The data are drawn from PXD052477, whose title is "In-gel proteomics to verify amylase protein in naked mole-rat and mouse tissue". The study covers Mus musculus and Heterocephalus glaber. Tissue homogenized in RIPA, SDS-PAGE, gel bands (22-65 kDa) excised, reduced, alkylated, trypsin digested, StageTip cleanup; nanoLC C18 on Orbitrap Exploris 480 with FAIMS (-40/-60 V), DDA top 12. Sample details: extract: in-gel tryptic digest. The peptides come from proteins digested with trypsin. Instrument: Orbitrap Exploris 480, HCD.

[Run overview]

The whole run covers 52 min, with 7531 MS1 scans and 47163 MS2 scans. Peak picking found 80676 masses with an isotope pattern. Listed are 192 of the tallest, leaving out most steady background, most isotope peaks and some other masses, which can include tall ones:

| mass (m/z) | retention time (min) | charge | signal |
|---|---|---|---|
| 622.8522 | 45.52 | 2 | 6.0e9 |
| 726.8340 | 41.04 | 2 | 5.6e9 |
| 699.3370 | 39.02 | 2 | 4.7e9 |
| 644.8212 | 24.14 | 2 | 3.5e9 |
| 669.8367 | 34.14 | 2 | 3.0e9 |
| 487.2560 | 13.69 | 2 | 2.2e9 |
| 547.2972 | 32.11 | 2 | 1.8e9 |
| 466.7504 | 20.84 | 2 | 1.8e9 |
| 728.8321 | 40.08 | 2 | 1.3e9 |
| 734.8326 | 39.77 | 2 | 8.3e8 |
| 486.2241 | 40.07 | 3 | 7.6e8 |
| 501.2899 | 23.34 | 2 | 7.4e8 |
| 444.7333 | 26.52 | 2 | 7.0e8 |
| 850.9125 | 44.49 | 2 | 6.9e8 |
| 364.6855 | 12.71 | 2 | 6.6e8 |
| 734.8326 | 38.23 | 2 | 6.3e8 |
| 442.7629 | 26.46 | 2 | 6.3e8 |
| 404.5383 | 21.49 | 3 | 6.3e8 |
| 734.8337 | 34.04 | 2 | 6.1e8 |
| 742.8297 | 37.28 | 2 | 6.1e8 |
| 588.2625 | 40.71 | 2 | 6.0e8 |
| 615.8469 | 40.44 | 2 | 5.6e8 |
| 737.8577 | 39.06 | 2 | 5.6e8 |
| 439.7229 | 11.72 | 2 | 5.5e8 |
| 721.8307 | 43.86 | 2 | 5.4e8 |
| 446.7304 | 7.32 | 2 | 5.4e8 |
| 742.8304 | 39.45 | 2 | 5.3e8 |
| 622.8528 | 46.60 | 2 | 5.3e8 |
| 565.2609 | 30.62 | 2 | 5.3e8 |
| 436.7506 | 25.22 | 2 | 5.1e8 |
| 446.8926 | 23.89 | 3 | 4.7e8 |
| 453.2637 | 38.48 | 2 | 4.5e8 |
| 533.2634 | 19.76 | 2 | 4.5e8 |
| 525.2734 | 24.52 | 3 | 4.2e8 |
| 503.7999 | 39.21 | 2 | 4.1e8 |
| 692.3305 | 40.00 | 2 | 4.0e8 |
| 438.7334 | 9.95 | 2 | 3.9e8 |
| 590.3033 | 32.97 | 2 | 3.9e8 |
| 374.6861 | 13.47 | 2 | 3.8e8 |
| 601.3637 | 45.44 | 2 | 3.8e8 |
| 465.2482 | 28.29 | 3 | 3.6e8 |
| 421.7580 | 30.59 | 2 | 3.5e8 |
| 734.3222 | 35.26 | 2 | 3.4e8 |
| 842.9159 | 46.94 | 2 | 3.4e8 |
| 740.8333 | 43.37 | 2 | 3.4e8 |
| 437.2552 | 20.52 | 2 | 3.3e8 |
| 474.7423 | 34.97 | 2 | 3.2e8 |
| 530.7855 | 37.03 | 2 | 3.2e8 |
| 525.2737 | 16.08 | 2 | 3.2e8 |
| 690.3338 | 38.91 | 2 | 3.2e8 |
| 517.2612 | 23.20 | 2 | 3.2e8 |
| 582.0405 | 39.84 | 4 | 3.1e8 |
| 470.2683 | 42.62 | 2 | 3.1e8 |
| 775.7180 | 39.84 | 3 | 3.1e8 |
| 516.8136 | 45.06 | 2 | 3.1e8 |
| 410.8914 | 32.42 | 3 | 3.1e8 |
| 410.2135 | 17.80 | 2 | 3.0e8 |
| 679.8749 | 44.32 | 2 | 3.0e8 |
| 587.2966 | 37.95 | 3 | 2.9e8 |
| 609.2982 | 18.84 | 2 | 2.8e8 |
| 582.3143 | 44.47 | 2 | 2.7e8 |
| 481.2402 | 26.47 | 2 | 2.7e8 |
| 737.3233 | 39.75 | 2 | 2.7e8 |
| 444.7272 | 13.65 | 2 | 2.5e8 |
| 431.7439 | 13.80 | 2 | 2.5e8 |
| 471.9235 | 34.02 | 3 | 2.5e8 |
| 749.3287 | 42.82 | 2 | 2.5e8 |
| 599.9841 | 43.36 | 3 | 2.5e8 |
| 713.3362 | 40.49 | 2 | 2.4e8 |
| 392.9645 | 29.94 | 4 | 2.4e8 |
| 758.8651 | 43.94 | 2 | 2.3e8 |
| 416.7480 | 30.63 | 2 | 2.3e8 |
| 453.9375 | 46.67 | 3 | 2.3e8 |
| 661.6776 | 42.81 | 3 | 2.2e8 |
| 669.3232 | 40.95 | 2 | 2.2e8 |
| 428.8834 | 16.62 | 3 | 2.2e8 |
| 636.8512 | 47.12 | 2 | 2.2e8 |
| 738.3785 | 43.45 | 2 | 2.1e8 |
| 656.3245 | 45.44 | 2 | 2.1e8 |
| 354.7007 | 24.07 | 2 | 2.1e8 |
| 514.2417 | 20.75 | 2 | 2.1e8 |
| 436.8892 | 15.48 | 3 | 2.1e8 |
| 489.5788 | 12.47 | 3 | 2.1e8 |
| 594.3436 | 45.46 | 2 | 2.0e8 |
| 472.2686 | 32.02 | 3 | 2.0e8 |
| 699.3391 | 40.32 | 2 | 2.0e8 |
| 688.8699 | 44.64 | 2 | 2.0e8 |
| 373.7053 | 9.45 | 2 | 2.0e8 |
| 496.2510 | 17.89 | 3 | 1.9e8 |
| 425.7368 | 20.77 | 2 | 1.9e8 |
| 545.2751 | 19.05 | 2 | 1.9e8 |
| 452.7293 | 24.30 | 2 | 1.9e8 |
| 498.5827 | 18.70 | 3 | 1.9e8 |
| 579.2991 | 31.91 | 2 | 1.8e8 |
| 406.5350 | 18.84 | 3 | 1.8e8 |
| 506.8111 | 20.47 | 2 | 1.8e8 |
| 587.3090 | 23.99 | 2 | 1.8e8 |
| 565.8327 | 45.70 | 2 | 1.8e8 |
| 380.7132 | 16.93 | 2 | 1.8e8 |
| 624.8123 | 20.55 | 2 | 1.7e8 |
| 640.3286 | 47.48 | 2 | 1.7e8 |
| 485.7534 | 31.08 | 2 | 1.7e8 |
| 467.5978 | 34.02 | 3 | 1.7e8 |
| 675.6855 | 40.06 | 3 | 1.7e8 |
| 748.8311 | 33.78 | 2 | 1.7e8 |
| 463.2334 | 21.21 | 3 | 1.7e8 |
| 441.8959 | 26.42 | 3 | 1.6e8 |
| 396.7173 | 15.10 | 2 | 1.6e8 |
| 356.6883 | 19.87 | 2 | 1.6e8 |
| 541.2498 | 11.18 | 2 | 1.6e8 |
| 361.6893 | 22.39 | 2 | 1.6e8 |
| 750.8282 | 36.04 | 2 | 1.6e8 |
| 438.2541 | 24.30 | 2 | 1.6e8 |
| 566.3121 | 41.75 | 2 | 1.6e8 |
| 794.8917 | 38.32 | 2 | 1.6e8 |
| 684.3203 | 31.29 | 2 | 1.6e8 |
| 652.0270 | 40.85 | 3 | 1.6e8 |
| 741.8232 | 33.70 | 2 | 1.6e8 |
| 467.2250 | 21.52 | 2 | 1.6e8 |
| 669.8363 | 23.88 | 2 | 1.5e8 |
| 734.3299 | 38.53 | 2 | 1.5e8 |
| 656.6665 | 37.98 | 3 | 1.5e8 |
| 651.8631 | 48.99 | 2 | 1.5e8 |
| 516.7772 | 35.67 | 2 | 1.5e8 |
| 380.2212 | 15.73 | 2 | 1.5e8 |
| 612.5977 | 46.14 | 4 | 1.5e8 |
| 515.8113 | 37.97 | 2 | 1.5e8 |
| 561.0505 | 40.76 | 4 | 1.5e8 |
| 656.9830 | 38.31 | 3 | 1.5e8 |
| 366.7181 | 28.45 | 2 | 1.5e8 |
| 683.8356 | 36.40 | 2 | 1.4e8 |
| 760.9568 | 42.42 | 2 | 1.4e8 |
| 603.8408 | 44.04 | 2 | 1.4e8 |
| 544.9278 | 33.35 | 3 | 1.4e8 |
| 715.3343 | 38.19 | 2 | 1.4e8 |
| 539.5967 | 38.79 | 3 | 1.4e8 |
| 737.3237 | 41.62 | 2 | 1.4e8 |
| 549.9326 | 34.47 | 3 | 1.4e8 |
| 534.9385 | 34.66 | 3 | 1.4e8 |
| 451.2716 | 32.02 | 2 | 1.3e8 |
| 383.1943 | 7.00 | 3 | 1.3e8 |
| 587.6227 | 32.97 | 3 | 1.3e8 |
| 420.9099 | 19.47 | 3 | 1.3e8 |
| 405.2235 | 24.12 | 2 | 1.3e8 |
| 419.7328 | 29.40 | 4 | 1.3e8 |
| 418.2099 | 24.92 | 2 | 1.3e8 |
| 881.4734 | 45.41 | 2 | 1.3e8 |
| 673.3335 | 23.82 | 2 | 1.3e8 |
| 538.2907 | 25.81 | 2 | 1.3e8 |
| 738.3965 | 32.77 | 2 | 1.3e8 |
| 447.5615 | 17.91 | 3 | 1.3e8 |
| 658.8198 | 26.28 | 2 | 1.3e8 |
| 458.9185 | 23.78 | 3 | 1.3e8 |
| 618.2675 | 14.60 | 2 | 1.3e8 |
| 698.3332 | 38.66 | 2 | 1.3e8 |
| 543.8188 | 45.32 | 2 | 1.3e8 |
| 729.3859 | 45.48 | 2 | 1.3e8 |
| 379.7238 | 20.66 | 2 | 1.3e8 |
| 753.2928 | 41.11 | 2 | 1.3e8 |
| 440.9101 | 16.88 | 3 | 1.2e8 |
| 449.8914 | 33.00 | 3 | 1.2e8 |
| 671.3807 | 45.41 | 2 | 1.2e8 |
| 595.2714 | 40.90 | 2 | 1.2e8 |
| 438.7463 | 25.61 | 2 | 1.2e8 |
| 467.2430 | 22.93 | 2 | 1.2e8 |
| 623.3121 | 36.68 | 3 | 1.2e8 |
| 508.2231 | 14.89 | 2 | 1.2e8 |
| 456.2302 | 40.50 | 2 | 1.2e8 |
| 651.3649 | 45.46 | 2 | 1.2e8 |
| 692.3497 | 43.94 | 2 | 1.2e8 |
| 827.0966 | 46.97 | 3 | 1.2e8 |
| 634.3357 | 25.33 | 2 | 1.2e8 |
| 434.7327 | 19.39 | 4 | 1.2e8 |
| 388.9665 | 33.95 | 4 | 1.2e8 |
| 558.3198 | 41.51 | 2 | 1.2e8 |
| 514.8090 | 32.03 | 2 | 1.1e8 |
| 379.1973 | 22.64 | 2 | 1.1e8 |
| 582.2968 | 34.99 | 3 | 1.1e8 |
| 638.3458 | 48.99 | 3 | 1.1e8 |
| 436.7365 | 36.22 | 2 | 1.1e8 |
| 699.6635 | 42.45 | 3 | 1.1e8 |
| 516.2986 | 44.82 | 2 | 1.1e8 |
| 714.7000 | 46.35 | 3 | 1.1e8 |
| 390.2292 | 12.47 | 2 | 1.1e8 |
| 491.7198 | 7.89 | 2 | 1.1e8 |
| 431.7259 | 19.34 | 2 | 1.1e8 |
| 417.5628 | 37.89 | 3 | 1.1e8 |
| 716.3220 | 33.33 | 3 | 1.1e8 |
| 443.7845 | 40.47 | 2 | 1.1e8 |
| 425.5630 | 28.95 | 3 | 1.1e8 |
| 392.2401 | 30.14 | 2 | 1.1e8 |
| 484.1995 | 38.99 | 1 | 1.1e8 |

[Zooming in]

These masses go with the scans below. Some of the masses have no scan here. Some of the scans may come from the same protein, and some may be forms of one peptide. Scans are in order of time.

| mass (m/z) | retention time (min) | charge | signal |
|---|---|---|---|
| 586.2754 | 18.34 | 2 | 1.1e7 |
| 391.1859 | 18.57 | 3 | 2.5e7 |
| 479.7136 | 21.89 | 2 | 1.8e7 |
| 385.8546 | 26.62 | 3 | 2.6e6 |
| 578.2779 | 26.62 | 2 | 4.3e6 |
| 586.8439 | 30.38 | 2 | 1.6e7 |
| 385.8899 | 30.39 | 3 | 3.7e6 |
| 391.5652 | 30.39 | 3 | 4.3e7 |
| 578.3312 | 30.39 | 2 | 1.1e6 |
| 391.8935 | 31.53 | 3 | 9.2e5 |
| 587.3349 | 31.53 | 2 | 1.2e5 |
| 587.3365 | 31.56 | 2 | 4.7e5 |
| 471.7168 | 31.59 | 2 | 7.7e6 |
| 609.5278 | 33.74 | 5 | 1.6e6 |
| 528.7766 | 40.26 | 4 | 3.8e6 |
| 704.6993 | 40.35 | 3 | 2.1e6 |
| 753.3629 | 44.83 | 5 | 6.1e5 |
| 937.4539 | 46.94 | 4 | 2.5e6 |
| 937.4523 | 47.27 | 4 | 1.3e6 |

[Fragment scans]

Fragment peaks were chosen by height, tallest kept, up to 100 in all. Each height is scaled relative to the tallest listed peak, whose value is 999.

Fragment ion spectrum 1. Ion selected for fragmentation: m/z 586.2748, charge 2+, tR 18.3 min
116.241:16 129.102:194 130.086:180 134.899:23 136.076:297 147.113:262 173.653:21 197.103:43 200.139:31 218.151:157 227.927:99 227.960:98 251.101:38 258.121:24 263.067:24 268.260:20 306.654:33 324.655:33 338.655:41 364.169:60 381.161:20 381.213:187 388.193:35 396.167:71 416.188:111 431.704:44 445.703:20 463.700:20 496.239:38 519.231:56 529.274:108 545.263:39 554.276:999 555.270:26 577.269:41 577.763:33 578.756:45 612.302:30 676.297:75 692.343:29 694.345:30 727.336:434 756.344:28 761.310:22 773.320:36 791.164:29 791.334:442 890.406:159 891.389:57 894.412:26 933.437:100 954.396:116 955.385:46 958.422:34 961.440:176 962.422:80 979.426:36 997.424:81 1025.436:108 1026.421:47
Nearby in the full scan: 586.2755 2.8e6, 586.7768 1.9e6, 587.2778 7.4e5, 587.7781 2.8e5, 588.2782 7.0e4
Best candidate: GRSDLM(ox)DYAK
Chance of being right: 0.99
Assigned peaks: y1-H2O 129.102 | y1-NH3 130.086 | immonium Y 136.076 | y1 147.113 | b2-NH3 197.103 | y2-H2O 200.139 | y2 218.151 | int M(ox)D 263.067 | b6^2 338.655 | y3 381.213 | a4 388.193 | b7^2 396.167 | b4 416.188 | y4 496.239 | b5 529.274 | parent-CH4SO^2 554.276 | parent-H2O^2 577.269 | parent-NH3^2 577.763 | b6 676.297 | b7-CH4SO 727.336 | b7-H2O 773.320 | b7 791.334 | b8 954.396 | y8 958.422 | b9-CH4SO 961.440 | b9 1025.436

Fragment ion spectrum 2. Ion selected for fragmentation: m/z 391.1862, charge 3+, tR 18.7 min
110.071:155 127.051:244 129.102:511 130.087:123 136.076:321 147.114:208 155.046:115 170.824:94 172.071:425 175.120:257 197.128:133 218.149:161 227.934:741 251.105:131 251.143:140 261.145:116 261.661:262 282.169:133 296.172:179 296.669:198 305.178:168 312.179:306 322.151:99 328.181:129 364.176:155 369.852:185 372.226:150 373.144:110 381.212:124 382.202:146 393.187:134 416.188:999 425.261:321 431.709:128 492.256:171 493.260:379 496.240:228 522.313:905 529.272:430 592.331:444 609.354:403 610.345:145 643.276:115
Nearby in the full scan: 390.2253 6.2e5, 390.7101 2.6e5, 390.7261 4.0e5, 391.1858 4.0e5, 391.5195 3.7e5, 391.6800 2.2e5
Same neutral mass as scan 1, in a different charge state and at about the same time. Recurring here: scan 1's b4, b5, y1, y2, y3 and y4.
Best candidate: GRSDLM(ox)DYAK
Chance of being right: 0.99
Assigned peaks: y1-H2O 129.102 | y1-NH3 130.087 | immonium Y 136.076 | y1 147.114 | y2 218.149 | parent-CH4SO^3 369.852 | y3 381.212 | b4 416.188 | y4 496.240 | b5 529.272 | y5 643.276

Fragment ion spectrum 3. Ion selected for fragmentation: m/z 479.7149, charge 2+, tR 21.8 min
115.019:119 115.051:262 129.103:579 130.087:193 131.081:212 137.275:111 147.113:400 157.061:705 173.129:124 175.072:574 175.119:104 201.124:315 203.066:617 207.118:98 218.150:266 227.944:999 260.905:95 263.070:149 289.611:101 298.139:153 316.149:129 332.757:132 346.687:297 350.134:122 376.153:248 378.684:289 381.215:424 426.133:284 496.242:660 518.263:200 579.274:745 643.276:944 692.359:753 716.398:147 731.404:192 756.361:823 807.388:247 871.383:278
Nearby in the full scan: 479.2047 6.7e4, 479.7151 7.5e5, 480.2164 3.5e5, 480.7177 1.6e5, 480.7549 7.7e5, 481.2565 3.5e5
Relative to scan 1, this peptide measures about 213.12 Da lighter. Shared peaks include that scan's y1, y2, y3 and y4. Shifted by that mass: that scan's b4 to 203.066 (b2 here), b5 to 316.149 (b3 here).
Best candidate: SDLM(ox)DYAK
Chance of being right: 0.99
Assigned peaks: y1-H2O 129.103 | y1-NH3 130.087 | y1 147.113 | a2 175.072 | y2-NH3 201.124 | b2 203.066 | y2 218.150 | int M(ox)D 263.070 | b3-H2O 298.139 | b3 316.149 | y6-CH4SO^2 346.687 | int DYA 350.134 | int DLM(ox) 376.153 | y6^2 378.684 | y3 381.215 | int M(ox)DY 426.133 | y4 496.242 | y5-CH4SO 579.274 | y5 643.276 | y6-CH4SO 692.359 | y6 756.361 | y7-CH4SO 807.388 | y7 871.383

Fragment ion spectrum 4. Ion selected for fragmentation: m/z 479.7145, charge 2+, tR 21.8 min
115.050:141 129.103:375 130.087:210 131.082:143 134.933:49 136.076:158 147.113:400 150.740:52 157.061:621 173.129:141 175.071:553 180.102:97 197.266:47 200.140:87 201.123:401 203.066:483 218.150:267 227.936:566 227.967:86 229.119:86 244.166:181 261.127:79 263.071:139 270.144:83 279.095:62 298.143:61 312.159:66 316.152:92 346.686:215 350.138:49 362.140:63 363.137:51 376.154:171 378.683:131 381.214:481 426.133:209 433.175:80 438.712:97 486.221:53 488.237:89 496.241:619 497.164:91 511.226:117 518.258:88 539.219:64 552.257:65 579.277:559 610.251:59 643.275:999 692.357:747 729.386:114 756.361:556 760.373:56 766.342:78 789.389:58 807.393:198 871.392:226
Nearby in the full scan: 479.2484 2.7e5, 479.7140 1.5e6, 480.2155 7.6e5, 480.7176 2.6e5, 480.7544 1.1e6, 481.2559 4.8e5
The same precursor as scan 3 and at about the same time. Recurring here: scan 3's y1, y2, y3, y4, y5, y6, y6^2 and y7.
Best candidate: SDLM(ox)DYAK
Chance of being right: 0.99
Assigned peaks: y1-H2O 129.103 | y1-NH3 130.087 | immonium Y 136.076 | y1 147.113 | a2 175.071 | y2-H2O 200.140 | y2-NH3 201.123 | b2 203.066 | y2 218.150 | int DL 229.119 | int LM(ox) 261.127 | int M(ox)D 263.071 | int DY 279.095 | b3-H2O 298.143 | b3 316.152 | y6-CH4SO^2 346.686 | int DYA 350.138 | int DLM(ox) 376.154 | y6^2 378.683 | y3 381.214 | int M(ox)DY 426.133 | y4 496.241 | int LM(ox)DY 539.219 | y5-CH4SO 579.277 | y5 643.275 | y6-CH4SO 692.357 | y6 756.361 | y7-CH4SO 807.393 | y7 871.392

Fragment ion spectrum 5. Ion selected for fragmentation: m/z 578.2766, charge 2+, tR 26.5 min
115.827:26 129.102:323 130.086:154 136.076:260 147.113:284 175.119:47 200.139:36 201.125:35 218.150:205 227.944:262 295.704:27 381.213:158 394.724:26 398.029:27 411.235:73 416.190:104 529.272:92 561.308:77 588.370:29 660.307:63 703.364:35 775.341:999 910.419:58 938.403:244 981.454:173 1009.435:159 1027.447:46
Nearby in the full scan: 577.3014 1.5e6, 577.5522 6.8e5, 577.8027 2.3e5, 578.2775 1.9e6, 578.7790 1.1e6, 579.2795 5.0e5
Against scan 1, the neutral mass is about 16.00 Da lighter. Recurring here: scan 1's b4, b5, y1, y2 and y3. Shifted by that mass: that scan's b6 to 660.307, b7 to 775.341, b8 to 938.403, b9 to 1009.435.
Best candidate: GRSDLMDYAK
Chance of being right: 0.99
Assigned peaks: y1-H2O 129.102 | y1-NH3 130.086 | immonium Y 136.076 | y1 147.113 | y2-H2O 200.139 | y2-NH3 201.125 | y2 218.150 | y3 381.213 | b4 416.190 | b5 529.272 | b6 660.307 | b7 775.341 | b8 938.403 | b9 1009.435

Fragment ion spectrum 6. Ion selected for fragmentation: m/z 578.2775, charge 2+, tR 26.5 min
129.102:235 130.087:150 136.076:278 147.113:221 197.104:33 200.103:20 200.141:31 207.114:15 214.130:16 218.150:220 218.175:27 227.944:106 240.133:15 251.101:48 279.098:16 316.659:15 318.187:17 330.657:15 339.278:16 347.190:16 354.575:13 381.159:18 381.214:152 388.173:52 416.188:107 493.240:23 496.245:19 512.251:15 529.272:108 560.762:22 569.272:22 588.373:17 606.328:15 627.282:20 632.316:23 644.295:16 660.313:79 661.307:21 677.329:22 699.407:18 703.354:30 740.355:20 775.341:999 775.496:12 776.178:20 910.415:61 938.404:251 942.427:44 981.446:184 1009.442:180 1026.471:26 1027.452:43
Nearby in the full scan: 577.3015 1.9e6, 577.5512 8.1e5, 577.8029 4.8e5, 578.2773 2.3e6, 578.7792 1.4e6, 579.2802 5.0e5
The same precursor as scan 5 and at about the same time. Shared peaks include that scan's b5, b6, b7, b8, b9, y1, y2 and y3.
Best candidate: GRSDLMDYAK
Chance of being right: 0.99
Assigned peaks: y1-H2O 129.102 | y1-NH3 130.087 | immonium Y 136.076 | y1 147.113 | b2-NH3 197.104 | y2-H2O 200.141 | b2 214.130 | y2 218.150 | int DY-CO 251.101 | int DY 279.098 | b6^2 330.657 | y3 381.214 | b7^2 388.173 | b4 416.188 | y4 496.245 | b5-NH3 512.251 | b5 529.272 | parent-H2O^2 569.272 | y5 627.282 | a6 632.316 | b6 660.313 | b7 775.341 | a8 910.415 | b8 938.404 | y8 942.427 | a9 981.446 | b9 1009.442

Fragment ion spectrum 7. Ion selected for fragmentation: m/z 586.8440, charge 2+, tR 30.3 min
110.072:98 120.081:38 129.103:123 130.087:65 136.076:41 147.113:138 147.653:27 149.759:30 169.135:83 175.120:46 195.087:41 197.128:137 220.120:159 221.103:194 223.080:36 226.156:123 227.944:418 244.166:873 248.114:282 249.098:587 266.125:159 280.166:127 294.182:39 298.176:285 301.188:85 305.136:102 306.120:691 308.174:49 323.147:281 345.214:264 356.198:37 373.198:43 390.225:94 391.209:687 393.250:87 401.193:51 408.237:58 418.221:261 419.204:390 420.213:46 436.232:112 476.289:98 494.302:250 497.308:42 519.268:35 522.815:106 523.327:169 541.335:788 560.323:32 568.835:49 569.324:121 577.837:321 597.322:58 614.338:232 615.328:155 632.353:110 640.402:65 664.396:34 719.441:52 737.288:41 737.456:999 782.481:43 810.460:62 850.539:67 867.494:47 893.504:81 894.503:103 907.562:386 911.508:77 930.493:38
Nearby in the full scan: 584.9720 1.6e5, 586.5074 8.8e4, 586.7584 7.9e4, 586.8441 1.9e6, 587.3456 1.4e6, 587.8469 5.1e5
Best candidate: QHGIPVPVTPK
Chance of being right: 0.99
Assigned peaks: immonium H 110.072 | y1-H2O 129.103 | y1-NH3 130.087 | y1 147.113 | int PV-CO 169.135 | int HG 195.087 | int PV 197.128 | y2-H2O 226.156 | y2 244.166 | b2-H2O 248.114 | b2-NH3 249.098 | b2 266.125 | int PVT-H2O 280.166 | int PVP 294.182 | int PVT 298.176 | b3-H2O 305.136 | b3-NH3 306.120 | int HGI 308.174 | b3 323.147 | y3 345.214 | b7-H2O^2 356.198 | int PVPV 393.250 | a4 408.237 | b4-H2O 418.221 | b4-NH3 419.204 | b4 436.232 | y10^2 522.815 | y5-H2O 523.327 | y5 541.335 | parent-H2O^2 577.837 | b6-H2O 614.338 | b6-NH3 615.328 | b6 632.353 | y6 640.402 | y7-H2O 719.441 | y7 737.456 | b8-H2O 810.460 | y8 850.539 | y9 907.562 | b9-H2O 911.508

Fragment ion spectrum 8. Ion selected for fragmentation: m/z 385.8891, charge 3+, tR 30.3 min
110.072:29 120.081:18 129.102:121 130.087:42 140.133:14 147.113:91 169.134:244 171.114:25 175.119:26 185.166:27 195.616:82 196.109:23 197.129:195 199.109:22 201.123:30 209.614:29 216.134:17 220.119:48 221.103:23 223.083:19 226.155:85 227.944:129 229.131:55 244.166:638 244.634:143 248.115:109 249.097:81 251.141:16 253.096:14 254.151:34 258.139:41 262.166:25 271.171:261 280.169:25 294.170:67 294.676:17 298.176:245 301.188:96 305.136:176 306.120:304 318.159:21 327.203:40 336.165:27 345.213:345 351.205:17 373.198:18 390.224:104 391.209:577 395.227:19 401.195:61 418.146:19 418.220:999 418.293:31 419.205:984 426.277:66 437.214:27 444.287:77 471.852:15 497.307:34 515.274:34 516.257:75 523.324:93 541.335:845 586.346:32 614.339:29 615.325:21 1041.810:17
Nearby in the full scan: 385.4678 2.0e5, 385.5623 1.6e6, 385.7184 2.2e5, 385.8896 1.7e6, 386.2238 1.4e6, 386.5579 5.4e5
Relative to scan 7, the neutral mass is about 17.03 Da lighter. Shared peaks include scan 7's y1, y2, y3 and y5. Shifted by that mass: scan 7's b2 to 249.097, b3 to 306.120, b4 to 419.205, b6 to 615.325.
Best candidate: (pyro)-QHGIPVPVTPK
Chance of being right: 0.99
Assigned peaks: immonium H 110.072 | y1-H2O 129.102 | y1-NH3 130.087 | y1 147.113 | int PV-CO 169.134 | int GI 171.114 | int PV 197.129 | int TP 199.109 | int VT 201.123 | a2 221.103 | y2-H2O 226.155 | y2 244.166 | b2 249.097 | y5-H2O^2 262.166 | y5^2 271.171 | int PVT 298.176 | b3 306.120 | y3-H2O 327.203 | y3 345.213 | a4 391.209 | int PVTP 395.227 | b4-H2O 401.195 | b4 419.205 | y4 444.287 | b5 516.257 | y5-H2O 523.324 | y5 541.335 | b6 615.325

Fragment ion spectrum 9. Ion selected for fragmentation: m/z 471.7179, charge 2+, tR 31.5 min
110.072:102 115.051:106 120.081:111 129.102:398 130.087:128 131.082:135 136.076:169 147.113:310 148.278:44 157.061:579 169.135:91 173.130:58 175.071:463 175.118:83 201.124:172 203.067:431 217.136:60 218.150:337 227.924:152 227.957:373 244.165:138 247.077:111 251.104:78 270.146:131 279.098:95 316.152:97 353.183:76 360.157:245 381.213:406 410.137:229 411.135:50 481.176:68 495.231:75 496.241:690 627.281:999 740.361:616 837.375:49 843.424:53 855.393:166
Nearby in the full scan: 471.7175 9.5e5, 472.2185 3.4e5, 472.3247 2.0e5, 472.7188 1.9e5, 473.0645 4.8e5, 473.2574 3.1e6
Against scan 4, this peptide measures about 15.99 Da lighter. Recurring here: that scan's b2, b3, y1, y2, y3 and y4. Shifted by that mass: that scan's y5 to 627.281, y6 to 740.361, y7 to 855.393.
Best candidate: SDLMDYAK
Chance of being right: 0.99
Assigned peaks: y1-H2O 129.102 | y1-NH3 130.087 | immonium Y 136.076 | y1 147.113 | a2 175.071 | y2-NH3 201.124 | b2 203.067 | y2 218.150 | int MD 247.077 | int DY-CO 251.104 | int DY 279.098 | b3 316.152 | int DLM 360.157 | y3 381.213 | int MDY 410.137 | int MDYA 481.176 | y4 496.241 | y5 627.281 | y6 740.361 | y7-H2O 837.375 | y7 855.393

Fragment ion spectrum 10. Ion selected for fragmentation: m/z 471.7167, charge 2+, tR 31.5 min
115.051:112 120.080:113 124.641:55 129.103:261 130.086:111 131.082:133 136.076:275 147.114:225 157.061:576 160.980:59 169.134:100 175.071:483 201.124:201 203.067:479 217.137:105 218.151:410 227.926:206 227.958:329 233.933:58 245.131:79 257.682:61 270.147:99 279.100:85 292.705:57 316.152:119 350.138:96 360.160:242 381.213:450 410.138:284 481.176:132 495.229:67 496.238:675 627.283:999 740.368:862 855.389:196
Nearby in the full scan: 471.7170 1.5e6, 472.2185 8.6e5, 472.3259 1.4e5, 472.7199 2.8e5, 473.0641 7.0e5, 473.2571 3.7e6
Same precursor as scan 9 and at about the same time. Shared peaks include scan 9's b3, y1, y2, y3, y4, y5, y6 and y7.
Best candidate: SDLMDYAK
Chance of being right: 0.99
Assigned peaks: y1-H2O 129.103 | y1-NH3 130.086 | immonium Y 136.076 | y1 147.114 | a2 175.071 | y2-NH3 201.124 | b2 203.067 | int LM-CO 217.137 | y2 218.151 | int LM 245.131 | int DY 279.100 | b3 316.152 | int DYA 350.138 | int DLM 360.160 | y3 381.213 | int MDY 410.138 | int MDYA 481.176 | y4 496.238 | y5 627.283 | y6 740.368 | y7 855.389

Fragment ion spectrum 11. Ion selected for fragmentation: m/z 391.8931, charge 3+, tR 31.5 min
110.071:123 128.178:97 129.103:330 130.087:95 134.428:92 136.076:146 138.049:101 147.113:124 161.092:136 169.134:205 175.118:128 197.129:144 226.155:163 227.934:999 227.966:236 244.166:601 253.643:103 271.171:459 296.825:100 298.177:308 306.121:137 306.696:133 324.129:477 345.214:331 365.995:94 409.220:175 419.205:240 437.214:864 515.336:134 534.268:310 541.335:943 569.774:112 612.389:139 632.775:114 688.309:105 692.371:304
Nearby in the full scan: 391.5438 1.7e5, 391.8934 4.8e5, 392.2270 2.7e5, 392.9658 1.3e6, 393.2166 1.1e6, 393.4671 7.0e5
Relative to scan 7, the neutral mass is about 0.98 Da heavier. Recurring here: that scan's y1, y2, y3 and y5. Shifted by that mass: that scan's b3 to 324.129, b4 to 437.214.
Best candidate: Q(deam)HGIPVPVTPK
Chance of being right: 0.99
Assigned peaks: immonium H 110.071 | y1-H2O 129.103 | y1-NH3 130.087 | y1 147.113 | int PV-CO 169.134 | int PV 197.129 | y2-H2O 226.155 | y2 244.166 | y5^2 271.171 | int PVT 298.177 | b3-H2O 306.121 | b3 324.129 | y3 345.214 | a4 409.220 | b4-H2O 419.205 | b4 437.214 | b5 534.268 | y5 541.335

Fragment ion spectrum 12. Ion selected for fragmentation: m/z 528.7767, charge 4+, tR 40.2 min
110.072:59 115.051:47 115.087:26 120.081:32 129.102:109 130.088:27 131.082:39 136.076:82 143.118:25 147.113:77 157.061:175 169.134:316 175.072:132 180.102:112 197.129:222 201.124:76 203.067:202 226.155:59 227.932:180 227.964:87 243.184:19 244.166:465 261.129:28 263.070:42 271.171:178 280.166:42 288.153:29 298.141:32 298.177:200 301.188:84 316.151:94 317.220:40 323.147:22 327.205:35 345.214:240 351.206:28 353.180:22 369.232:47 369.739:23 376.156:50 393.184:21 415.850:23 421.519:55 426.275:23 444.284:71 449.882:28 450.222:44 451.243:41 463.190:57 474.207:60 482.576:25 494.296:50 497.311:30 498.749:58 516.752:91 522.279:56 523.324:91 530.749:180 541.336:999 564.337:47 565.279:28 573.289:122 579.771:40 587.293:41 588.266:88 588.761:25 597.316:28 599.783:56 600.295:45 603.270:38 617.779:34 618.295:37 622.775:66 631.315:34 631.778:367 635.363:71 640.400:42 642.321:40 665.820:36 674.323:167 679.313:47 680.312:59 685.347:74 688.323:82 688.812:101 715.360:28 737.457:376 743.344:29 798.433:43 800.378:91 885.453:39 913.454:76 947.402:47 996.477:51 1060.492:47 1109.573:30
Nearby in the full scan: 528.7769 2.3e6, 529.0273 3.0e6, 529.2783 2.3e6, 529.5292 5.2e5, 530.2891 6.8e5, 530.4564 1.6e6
Relative to scan 3, this peptide measures about 1153.66 Da heavier. Shared peaks include that scan's b2, b3 and y1.
Best candidate: SDLM(ox)DYAKQHGIPVPVTPK
Chance of being right: 0.99
Assigned peaks: immonium H 110.072 | y1-H2O 129.102 | y1-NH3 130.088 | immonium Y 136.076 | y1 147.113 | int PV-CO 169.134 | a2 175.072 | int PV 197.129 | int VT 201.124 | b2 203.067 | y2-H2O 226.155 | y2 244.166 | int LM(ox) 261.129 | int M(ox)D 263.070 | y5^2 271.171 | int PVT-H2O 280.166 | a3 288.153 | b3-H2O 298.141 | int PVT 298.177 | b3 316.151 | int QHG 323.147 | y3-H2O 327.205 | y3 345.214 | y7^2 369.232 | int DLM(ox) 376.156 | b11^3 421.519 | y4-H2O 426.275 | y4 444.284 | int KQHG 451.243 | b4 463.190 | int PVPVT 494.296 | y5-H2O 523.324 | y5 541.336 | b10^2 603.270 | b11-H2O^2 622.775 | b11^2 631.778 | y6 640.400 | b12-H2O^2 679.313 | b12^2 688.323 | y7 737.457

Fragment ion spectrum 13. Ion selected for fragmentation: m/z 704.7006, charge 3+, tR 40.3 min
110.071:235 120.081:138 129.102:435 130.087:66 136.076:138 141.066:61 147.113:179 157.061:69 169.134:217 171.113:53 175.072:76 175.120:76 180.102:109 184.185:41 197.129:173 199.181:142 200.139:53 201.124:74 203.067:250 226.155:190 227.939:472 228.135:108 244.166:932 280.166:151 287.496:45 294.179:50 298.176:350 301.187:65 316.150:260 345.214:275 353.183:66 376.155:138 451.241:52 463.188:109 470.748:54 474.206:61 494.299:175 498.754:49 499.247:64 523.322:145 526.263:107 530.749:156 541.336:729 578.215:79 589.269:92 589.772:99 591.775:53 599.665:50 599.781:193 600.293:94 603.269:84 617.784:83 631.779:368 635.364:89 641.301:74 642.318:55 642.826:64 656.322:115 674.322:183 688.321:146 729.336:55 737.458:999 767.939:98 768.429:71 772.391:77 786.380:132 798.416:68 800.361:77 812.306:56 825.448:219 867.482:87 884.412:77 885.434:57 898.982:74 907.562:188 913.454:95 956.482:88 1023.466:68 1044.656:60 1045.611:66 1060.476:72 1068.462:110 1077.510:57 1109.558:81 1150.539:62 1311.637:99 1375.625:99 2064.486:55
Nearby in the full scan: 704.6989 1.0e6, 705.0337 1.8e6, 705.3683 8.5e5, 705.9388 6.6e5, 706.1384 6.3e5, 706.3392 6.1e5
Same neutral mass as scan 12, at another charge and at about the same time. The peaks in common include scan 12's b10^2, b11^2, b12^2, y1, y2, y3, y5 and y7.
Best candidate: SDLM(ox)DYAKQHGIPVPVTPK
Chance of being right: 0.99
Assigned peaks: immonium H 110.071 | y1-H2O 129.102 | y1-NH3 130.087 | immonium Y 136.076 | y1 147.113 | int PV-CO 169.134 | int GI 171.113 | a2 175.072 | int PV 197.129 | int AK 200.139 | int VT 201.124 | b2 203.067 | y2-H2O 226.155 | y2 244.166 | int PVT-H2O 280.166 | int PVP 294.179 | int PVT 298.176 | b3 316.150 | y3 345.214 | int DLM(ox) 376.155 | int KQHG 451.241 | b4 463.188 | int PVPVT 494.299 | y5-H2O 523.322 | y5 541.336 | b5 578.215 | b10^2 603.269 | b11^2 631.779 | b12^2 688.321 | y7 737.458 | y14^2 767.939 | b14^2 786.380 | b7 812.306 | y15^2 825.448 | y16^2 898.982 | y9 907.562 | b9 1068.462 | b12-CH4SO 1311.637 | b12 1375.625

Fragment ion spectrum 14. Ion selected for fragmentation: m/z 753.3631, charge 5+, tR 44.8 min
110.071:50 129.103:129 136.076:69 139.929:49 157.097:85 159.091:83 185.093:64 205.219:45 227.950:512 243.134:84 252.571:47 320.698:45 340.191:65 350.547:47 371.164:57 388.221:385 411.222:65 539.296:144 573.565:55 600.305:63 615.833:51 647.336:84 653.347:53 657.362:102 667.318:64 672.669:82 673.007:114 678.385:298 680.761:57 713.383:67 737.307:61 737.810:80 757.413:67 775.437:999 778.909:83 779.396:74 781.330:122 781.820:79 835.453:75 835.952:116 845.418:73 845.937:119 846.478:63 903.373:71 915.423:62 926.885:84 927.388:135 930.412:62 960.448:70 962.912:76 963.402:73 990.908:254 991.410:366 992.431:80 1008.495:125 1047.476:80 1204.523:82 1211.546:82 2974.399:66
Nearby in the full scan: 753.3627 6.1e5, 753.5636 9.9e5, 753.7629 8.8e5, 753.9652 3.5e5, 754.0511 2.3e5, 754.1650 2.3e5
Best candidate: SPWSM(ox)DENLM(ox)HISYEAGILENPKNQAPPGLYTK
Chance of being right: 0.90
Assigned peaks: immonium H 110.071 | y1-H2O 129.103 | immonium Y 136.076 | a2 157.097 | immonium W 159.091 | b2 185.093 | int LE 243.134 | y7^2 388.221 | y3 411.222 | int PKNQA 539.296 | y12^2 657.362 | y6 678.385 | b11^2 680.761 | b12^2 737.307 | b12^2 13C 737.810 | y7-H2O 757.413 | y7 775.437 | y14^2 778.909 | y15^2 835.453 | y15^2 13C 835.952 | y8 846.478 | b15^2 926.885 | b15^2 13C 927.388 | b24^3 930.412 | b17^2 990.908 | b17^2 13C 991.410

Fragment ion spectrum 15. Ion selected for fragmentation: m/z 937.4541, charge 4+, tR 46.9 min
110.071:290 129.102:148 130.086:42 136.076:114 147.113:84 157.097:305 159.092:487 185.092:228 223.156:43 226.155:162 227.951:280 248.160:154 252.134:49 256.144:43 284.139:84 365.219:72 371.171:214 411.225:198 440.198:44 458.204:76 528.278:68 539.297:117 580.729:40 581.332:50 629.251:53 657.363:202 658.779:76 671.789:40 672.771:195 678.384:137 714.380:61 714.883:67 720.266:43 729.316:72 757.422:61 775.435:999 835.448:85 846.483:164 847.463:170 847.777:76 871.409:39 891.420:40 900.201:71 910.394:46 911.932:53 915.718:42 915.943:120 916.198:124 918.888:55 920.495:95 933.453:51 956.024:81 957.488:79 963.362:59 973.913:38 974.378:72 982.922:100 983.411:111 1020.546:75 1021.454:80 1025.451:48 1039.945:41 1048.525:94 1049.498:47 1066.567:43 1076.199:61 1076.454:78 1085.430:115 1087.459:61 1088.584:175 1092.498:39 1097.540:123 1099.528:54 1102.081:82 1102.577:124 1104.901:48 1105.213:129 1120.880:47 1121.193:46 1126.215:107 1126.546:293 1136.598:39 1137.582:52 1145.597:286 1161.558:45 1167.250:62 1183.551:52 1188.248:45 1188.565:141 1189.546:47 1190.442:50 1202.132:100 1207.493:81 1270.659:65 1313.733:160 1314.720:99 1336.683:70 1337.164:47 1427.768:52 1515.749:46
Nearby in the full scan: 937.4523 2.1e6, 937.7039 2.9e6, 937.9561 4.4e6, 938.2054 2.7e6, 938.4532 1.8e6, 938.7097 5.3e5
Relative to scan 14, this peptide measures about 15.99 Da lighter. Shared peaks include scan 14's b2, y3, y6, y7, y8, y12^2 and y15^2. Shifted by that mass, divided by the ion's charge: that scan's b11^2 to 672.771, b12^2 to 729.316, b15^2 to 918.888, b17^2 to 982.922.
Best candidate: SPWSM(ox)DENLMHISYEAGILENPKNQAPPGLYTK
Chance of being right: 0.98
Assigned peaks: immonium H 110.071 | y1-H2O 129.102 | y1-NH3 130.086 | immonium Y 136.076 | y1 147.113 | a2 157.097 | immonium W 159.092 | b2 185.092 | int PK 226.155 | y2 248.160 | int PPG 252.134 | int PW-CO 256.144 | int PW 284.139 | int PPGL 365.219 | b3 371.171 | y3 411.225 | b4-H2O 440.198 | b4 458.204 | int PKNQA 539.297 | y5 581.332 | y12^2 657.363 | b11^2 672.771 | y6 678.384 | y13^2 714.380 | y13^2 13C 714.883 | b6 720.266 | b12^2 729.316 | y7-H2O 757.422 | y7 775.435 | y15^2 835.448 | y8 846.483 | b15^2 918.888 | y17^2 920.495 | y18^2 956.024 | y9-NH3 957.488 | b8 963.362 | b17-H2O^2 973.913 | b17^2 982.922 | y19^2 1020.546 | b9 1076.454 | y10 1088.584 | y20^2 1102.081 | y20^2 13C 1102.577 | y30^3 1126.215 | y30^3 13C 1126.546 | y21-H2O^2 1136.598 | y21^2 1145.597 | y31^3 1188.248 | b10-NH3 1190.442 | y22^2 1202.132 | b10 1207.493 | y23^2 1270.659 | y12 1313.733 | y13 1427.768

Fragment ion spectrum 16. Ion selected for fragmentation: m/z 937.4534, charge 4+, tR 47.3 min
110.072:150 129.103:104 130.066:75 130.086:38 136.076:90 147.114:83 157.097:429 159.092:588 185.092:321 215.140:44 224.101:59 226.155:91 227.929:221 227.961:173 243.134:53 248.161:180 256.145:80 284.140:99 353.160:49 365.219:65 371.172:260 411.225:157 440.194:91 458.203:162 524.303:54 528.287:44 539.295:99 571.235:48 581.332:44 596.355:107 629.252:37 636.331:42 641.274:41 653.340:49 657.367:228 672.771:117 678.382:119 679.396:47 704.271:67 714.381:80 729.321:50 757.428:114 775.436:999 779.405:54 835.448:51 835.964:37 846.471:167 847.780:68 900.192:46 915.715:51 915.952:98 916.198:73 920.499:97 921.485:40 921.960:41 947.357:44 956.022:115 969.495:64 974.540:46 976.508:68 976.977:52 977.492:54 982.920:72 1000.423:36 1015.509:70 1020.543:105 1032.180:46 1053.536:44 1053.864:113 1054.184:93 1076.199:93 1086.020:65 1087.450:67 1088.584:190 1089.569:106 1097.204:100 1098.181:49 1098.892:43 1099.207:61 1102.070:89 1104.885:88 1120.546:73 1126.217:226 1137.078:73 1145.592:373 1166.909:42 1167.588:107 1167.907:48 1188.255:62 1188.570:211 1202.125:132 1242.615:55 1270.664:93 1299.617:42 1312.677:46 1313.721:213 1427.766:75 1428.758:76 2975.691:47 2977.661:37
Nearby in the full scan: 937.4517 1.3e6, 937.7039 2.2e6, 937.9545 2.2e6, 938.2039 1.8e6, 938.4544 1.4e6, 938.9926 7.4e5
Same precursor as scan 15 and at about the same time. A modification may sit on another residue here, which would move the fragments between the two sites. Recurring here: scan 15's y18^2, y19^2, y20^2, y21^2, y22^2, y23^2, y30^3 and y31^3.
Best candidate: SPWSMDENLM(ox)HISYEAGILENPKNQAPPGLYTK
Chance of being right: 0.99
Assigned peaks: immonium H 110.072 | y1-H2O 129.103 | y1-NH3 130.086 | immonium Y 136.076 | y1 147.114 | a2 157.097 | immonium W 159.092 | b2 185.092 | int LE-CO 215.140 | int PK 226.155 | int LE 243.134 | y2 248.161 | int PW-CO 256.145 | int PW 284.140 | b3-H2O 353.160 | int PPGL 365.219 | b3 371.172 | y3 411.225 | b4-H2O 440.194 | b4 458.203 | y4 524.303 | int PKNQA 539.295 | b5-H2O 571.235 | y5 581.332 | y12^2 657.367 | b11^2 672.771 | y6 678.382 | b6 704.271 | y13^2 714.381 | b12^2 729.321 | y7-H2O 757.428 | y7 775.436 | y15^2 835.448 | y8 846.471 | y17^2 920.499 | b8 947.357 | y18^2 956.022 | y9 974.540 | b17^2 982.920 | y19^2 1020.543 | y28^3 1053.536 | y28^3 13C 1053.864 | y10 1088.584 | y29^3 1097.204 | y20^2 1102.070 | y30^3 1126.217 | y21-NH3^2 1137.078 | y21^2 1145.592 | y31^3 1188.255 | y22^2 1202.125 | y23^2 1270.664 | y12 1313.721 | y13 1427.766 | y13 13C 1428.758

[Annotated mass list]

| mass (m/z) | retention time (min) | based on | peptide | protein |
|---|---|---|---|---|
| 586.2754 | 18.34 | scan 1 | GRSDLM(ox)DYAK | Argininosuccinate synthase (G5AMV5) |
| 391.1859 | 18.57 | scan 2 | GRSDLM(ox)DYAK | Argininosuccinate synthase (G5AMV5) |
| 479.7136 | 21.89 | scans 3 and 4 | SDLM(ox)DYAK | Argininosuccinate synthase (G5AMV5) |
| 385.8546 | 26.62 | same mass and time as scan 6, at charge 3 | GRSDLMDYAK | Argininosuccinate synthase (G5AMV5) |
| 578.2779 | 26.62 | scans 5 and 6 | GRSDLMDYAK | Argininosuccinate synthase (G5AMV5) |
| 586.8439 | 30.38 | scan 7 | QHGIPVPVTPK | Argininosuccinate synthase (G5AMV5) |
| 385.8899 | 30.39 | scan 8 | (pyro)-QHGIPVPVTPK | Argininosuccinate synthase (G5AMV5) |
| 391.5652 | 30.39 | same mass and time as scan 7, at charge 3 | QHGIPVPVTPK | Argininosuccinate synthase (G5AMV5) |
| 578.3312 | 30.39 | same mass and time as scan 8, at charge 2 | (pyro)-QHGIPVPVTPK | Argininosuccinate synthase (G5AMV5) |
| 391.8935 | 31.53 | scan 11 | Q(deam)HGIPVPVTPK | Argininosuccinate synthase (G5AMV5) |
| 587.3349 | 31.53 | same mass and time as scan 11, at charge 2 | Q(deam)HGIPVPVTPK | Argininosuccinate synthase (G5AMV5) |
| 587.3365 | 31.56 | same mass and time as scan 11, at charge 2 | Q(deam)HGIPVPVTPK | Argininosuccinate synthase (G5AMV5) |
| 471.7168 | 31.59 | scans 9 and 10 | SDLMDYAK | Argininosuccinate synthase (G5AMV5) |
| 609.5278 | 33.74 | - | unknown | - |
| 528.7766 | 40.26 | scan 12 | SDLM(ox)DYAKQHGIPVPVTPK | Argininosuccinate synthase (G5AMV5) |
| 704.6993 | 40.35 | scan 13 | SDLM(ox)DYAKQHGIPVPVTPK | Argininosuccinate synthase (G5AMV5) |
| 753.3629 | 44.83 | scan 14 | SPWSM(ox)DENLM(ox)HISYEAGILENPKNQAPPGLYTK | Argininosuccinate synthase (G5AMV5) |
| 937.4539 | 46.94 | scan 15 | SPWSM(ox)DENLMHISYEAGILENPKNQAPPGLYTK | Argininosuccinate synthase (G5AMV5) |
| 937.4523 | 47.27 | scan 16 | SPWSMDENLM(ox)HISYEAGILENPKNQAPPGLYTK | Argininosuccinate synthase (G5AMV5) |

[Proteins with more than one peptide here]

- Scans 1, 2, 3, 4, 5, 6, 7, 8, 9, 10, 11, 12, 13, 14, 15 and 16: 5 peptides of Argininosuccinate synthase (GW7_16540, G5AMV5, Heterocephalus glaber). These scans cover residues 206-259 of its 490 residues.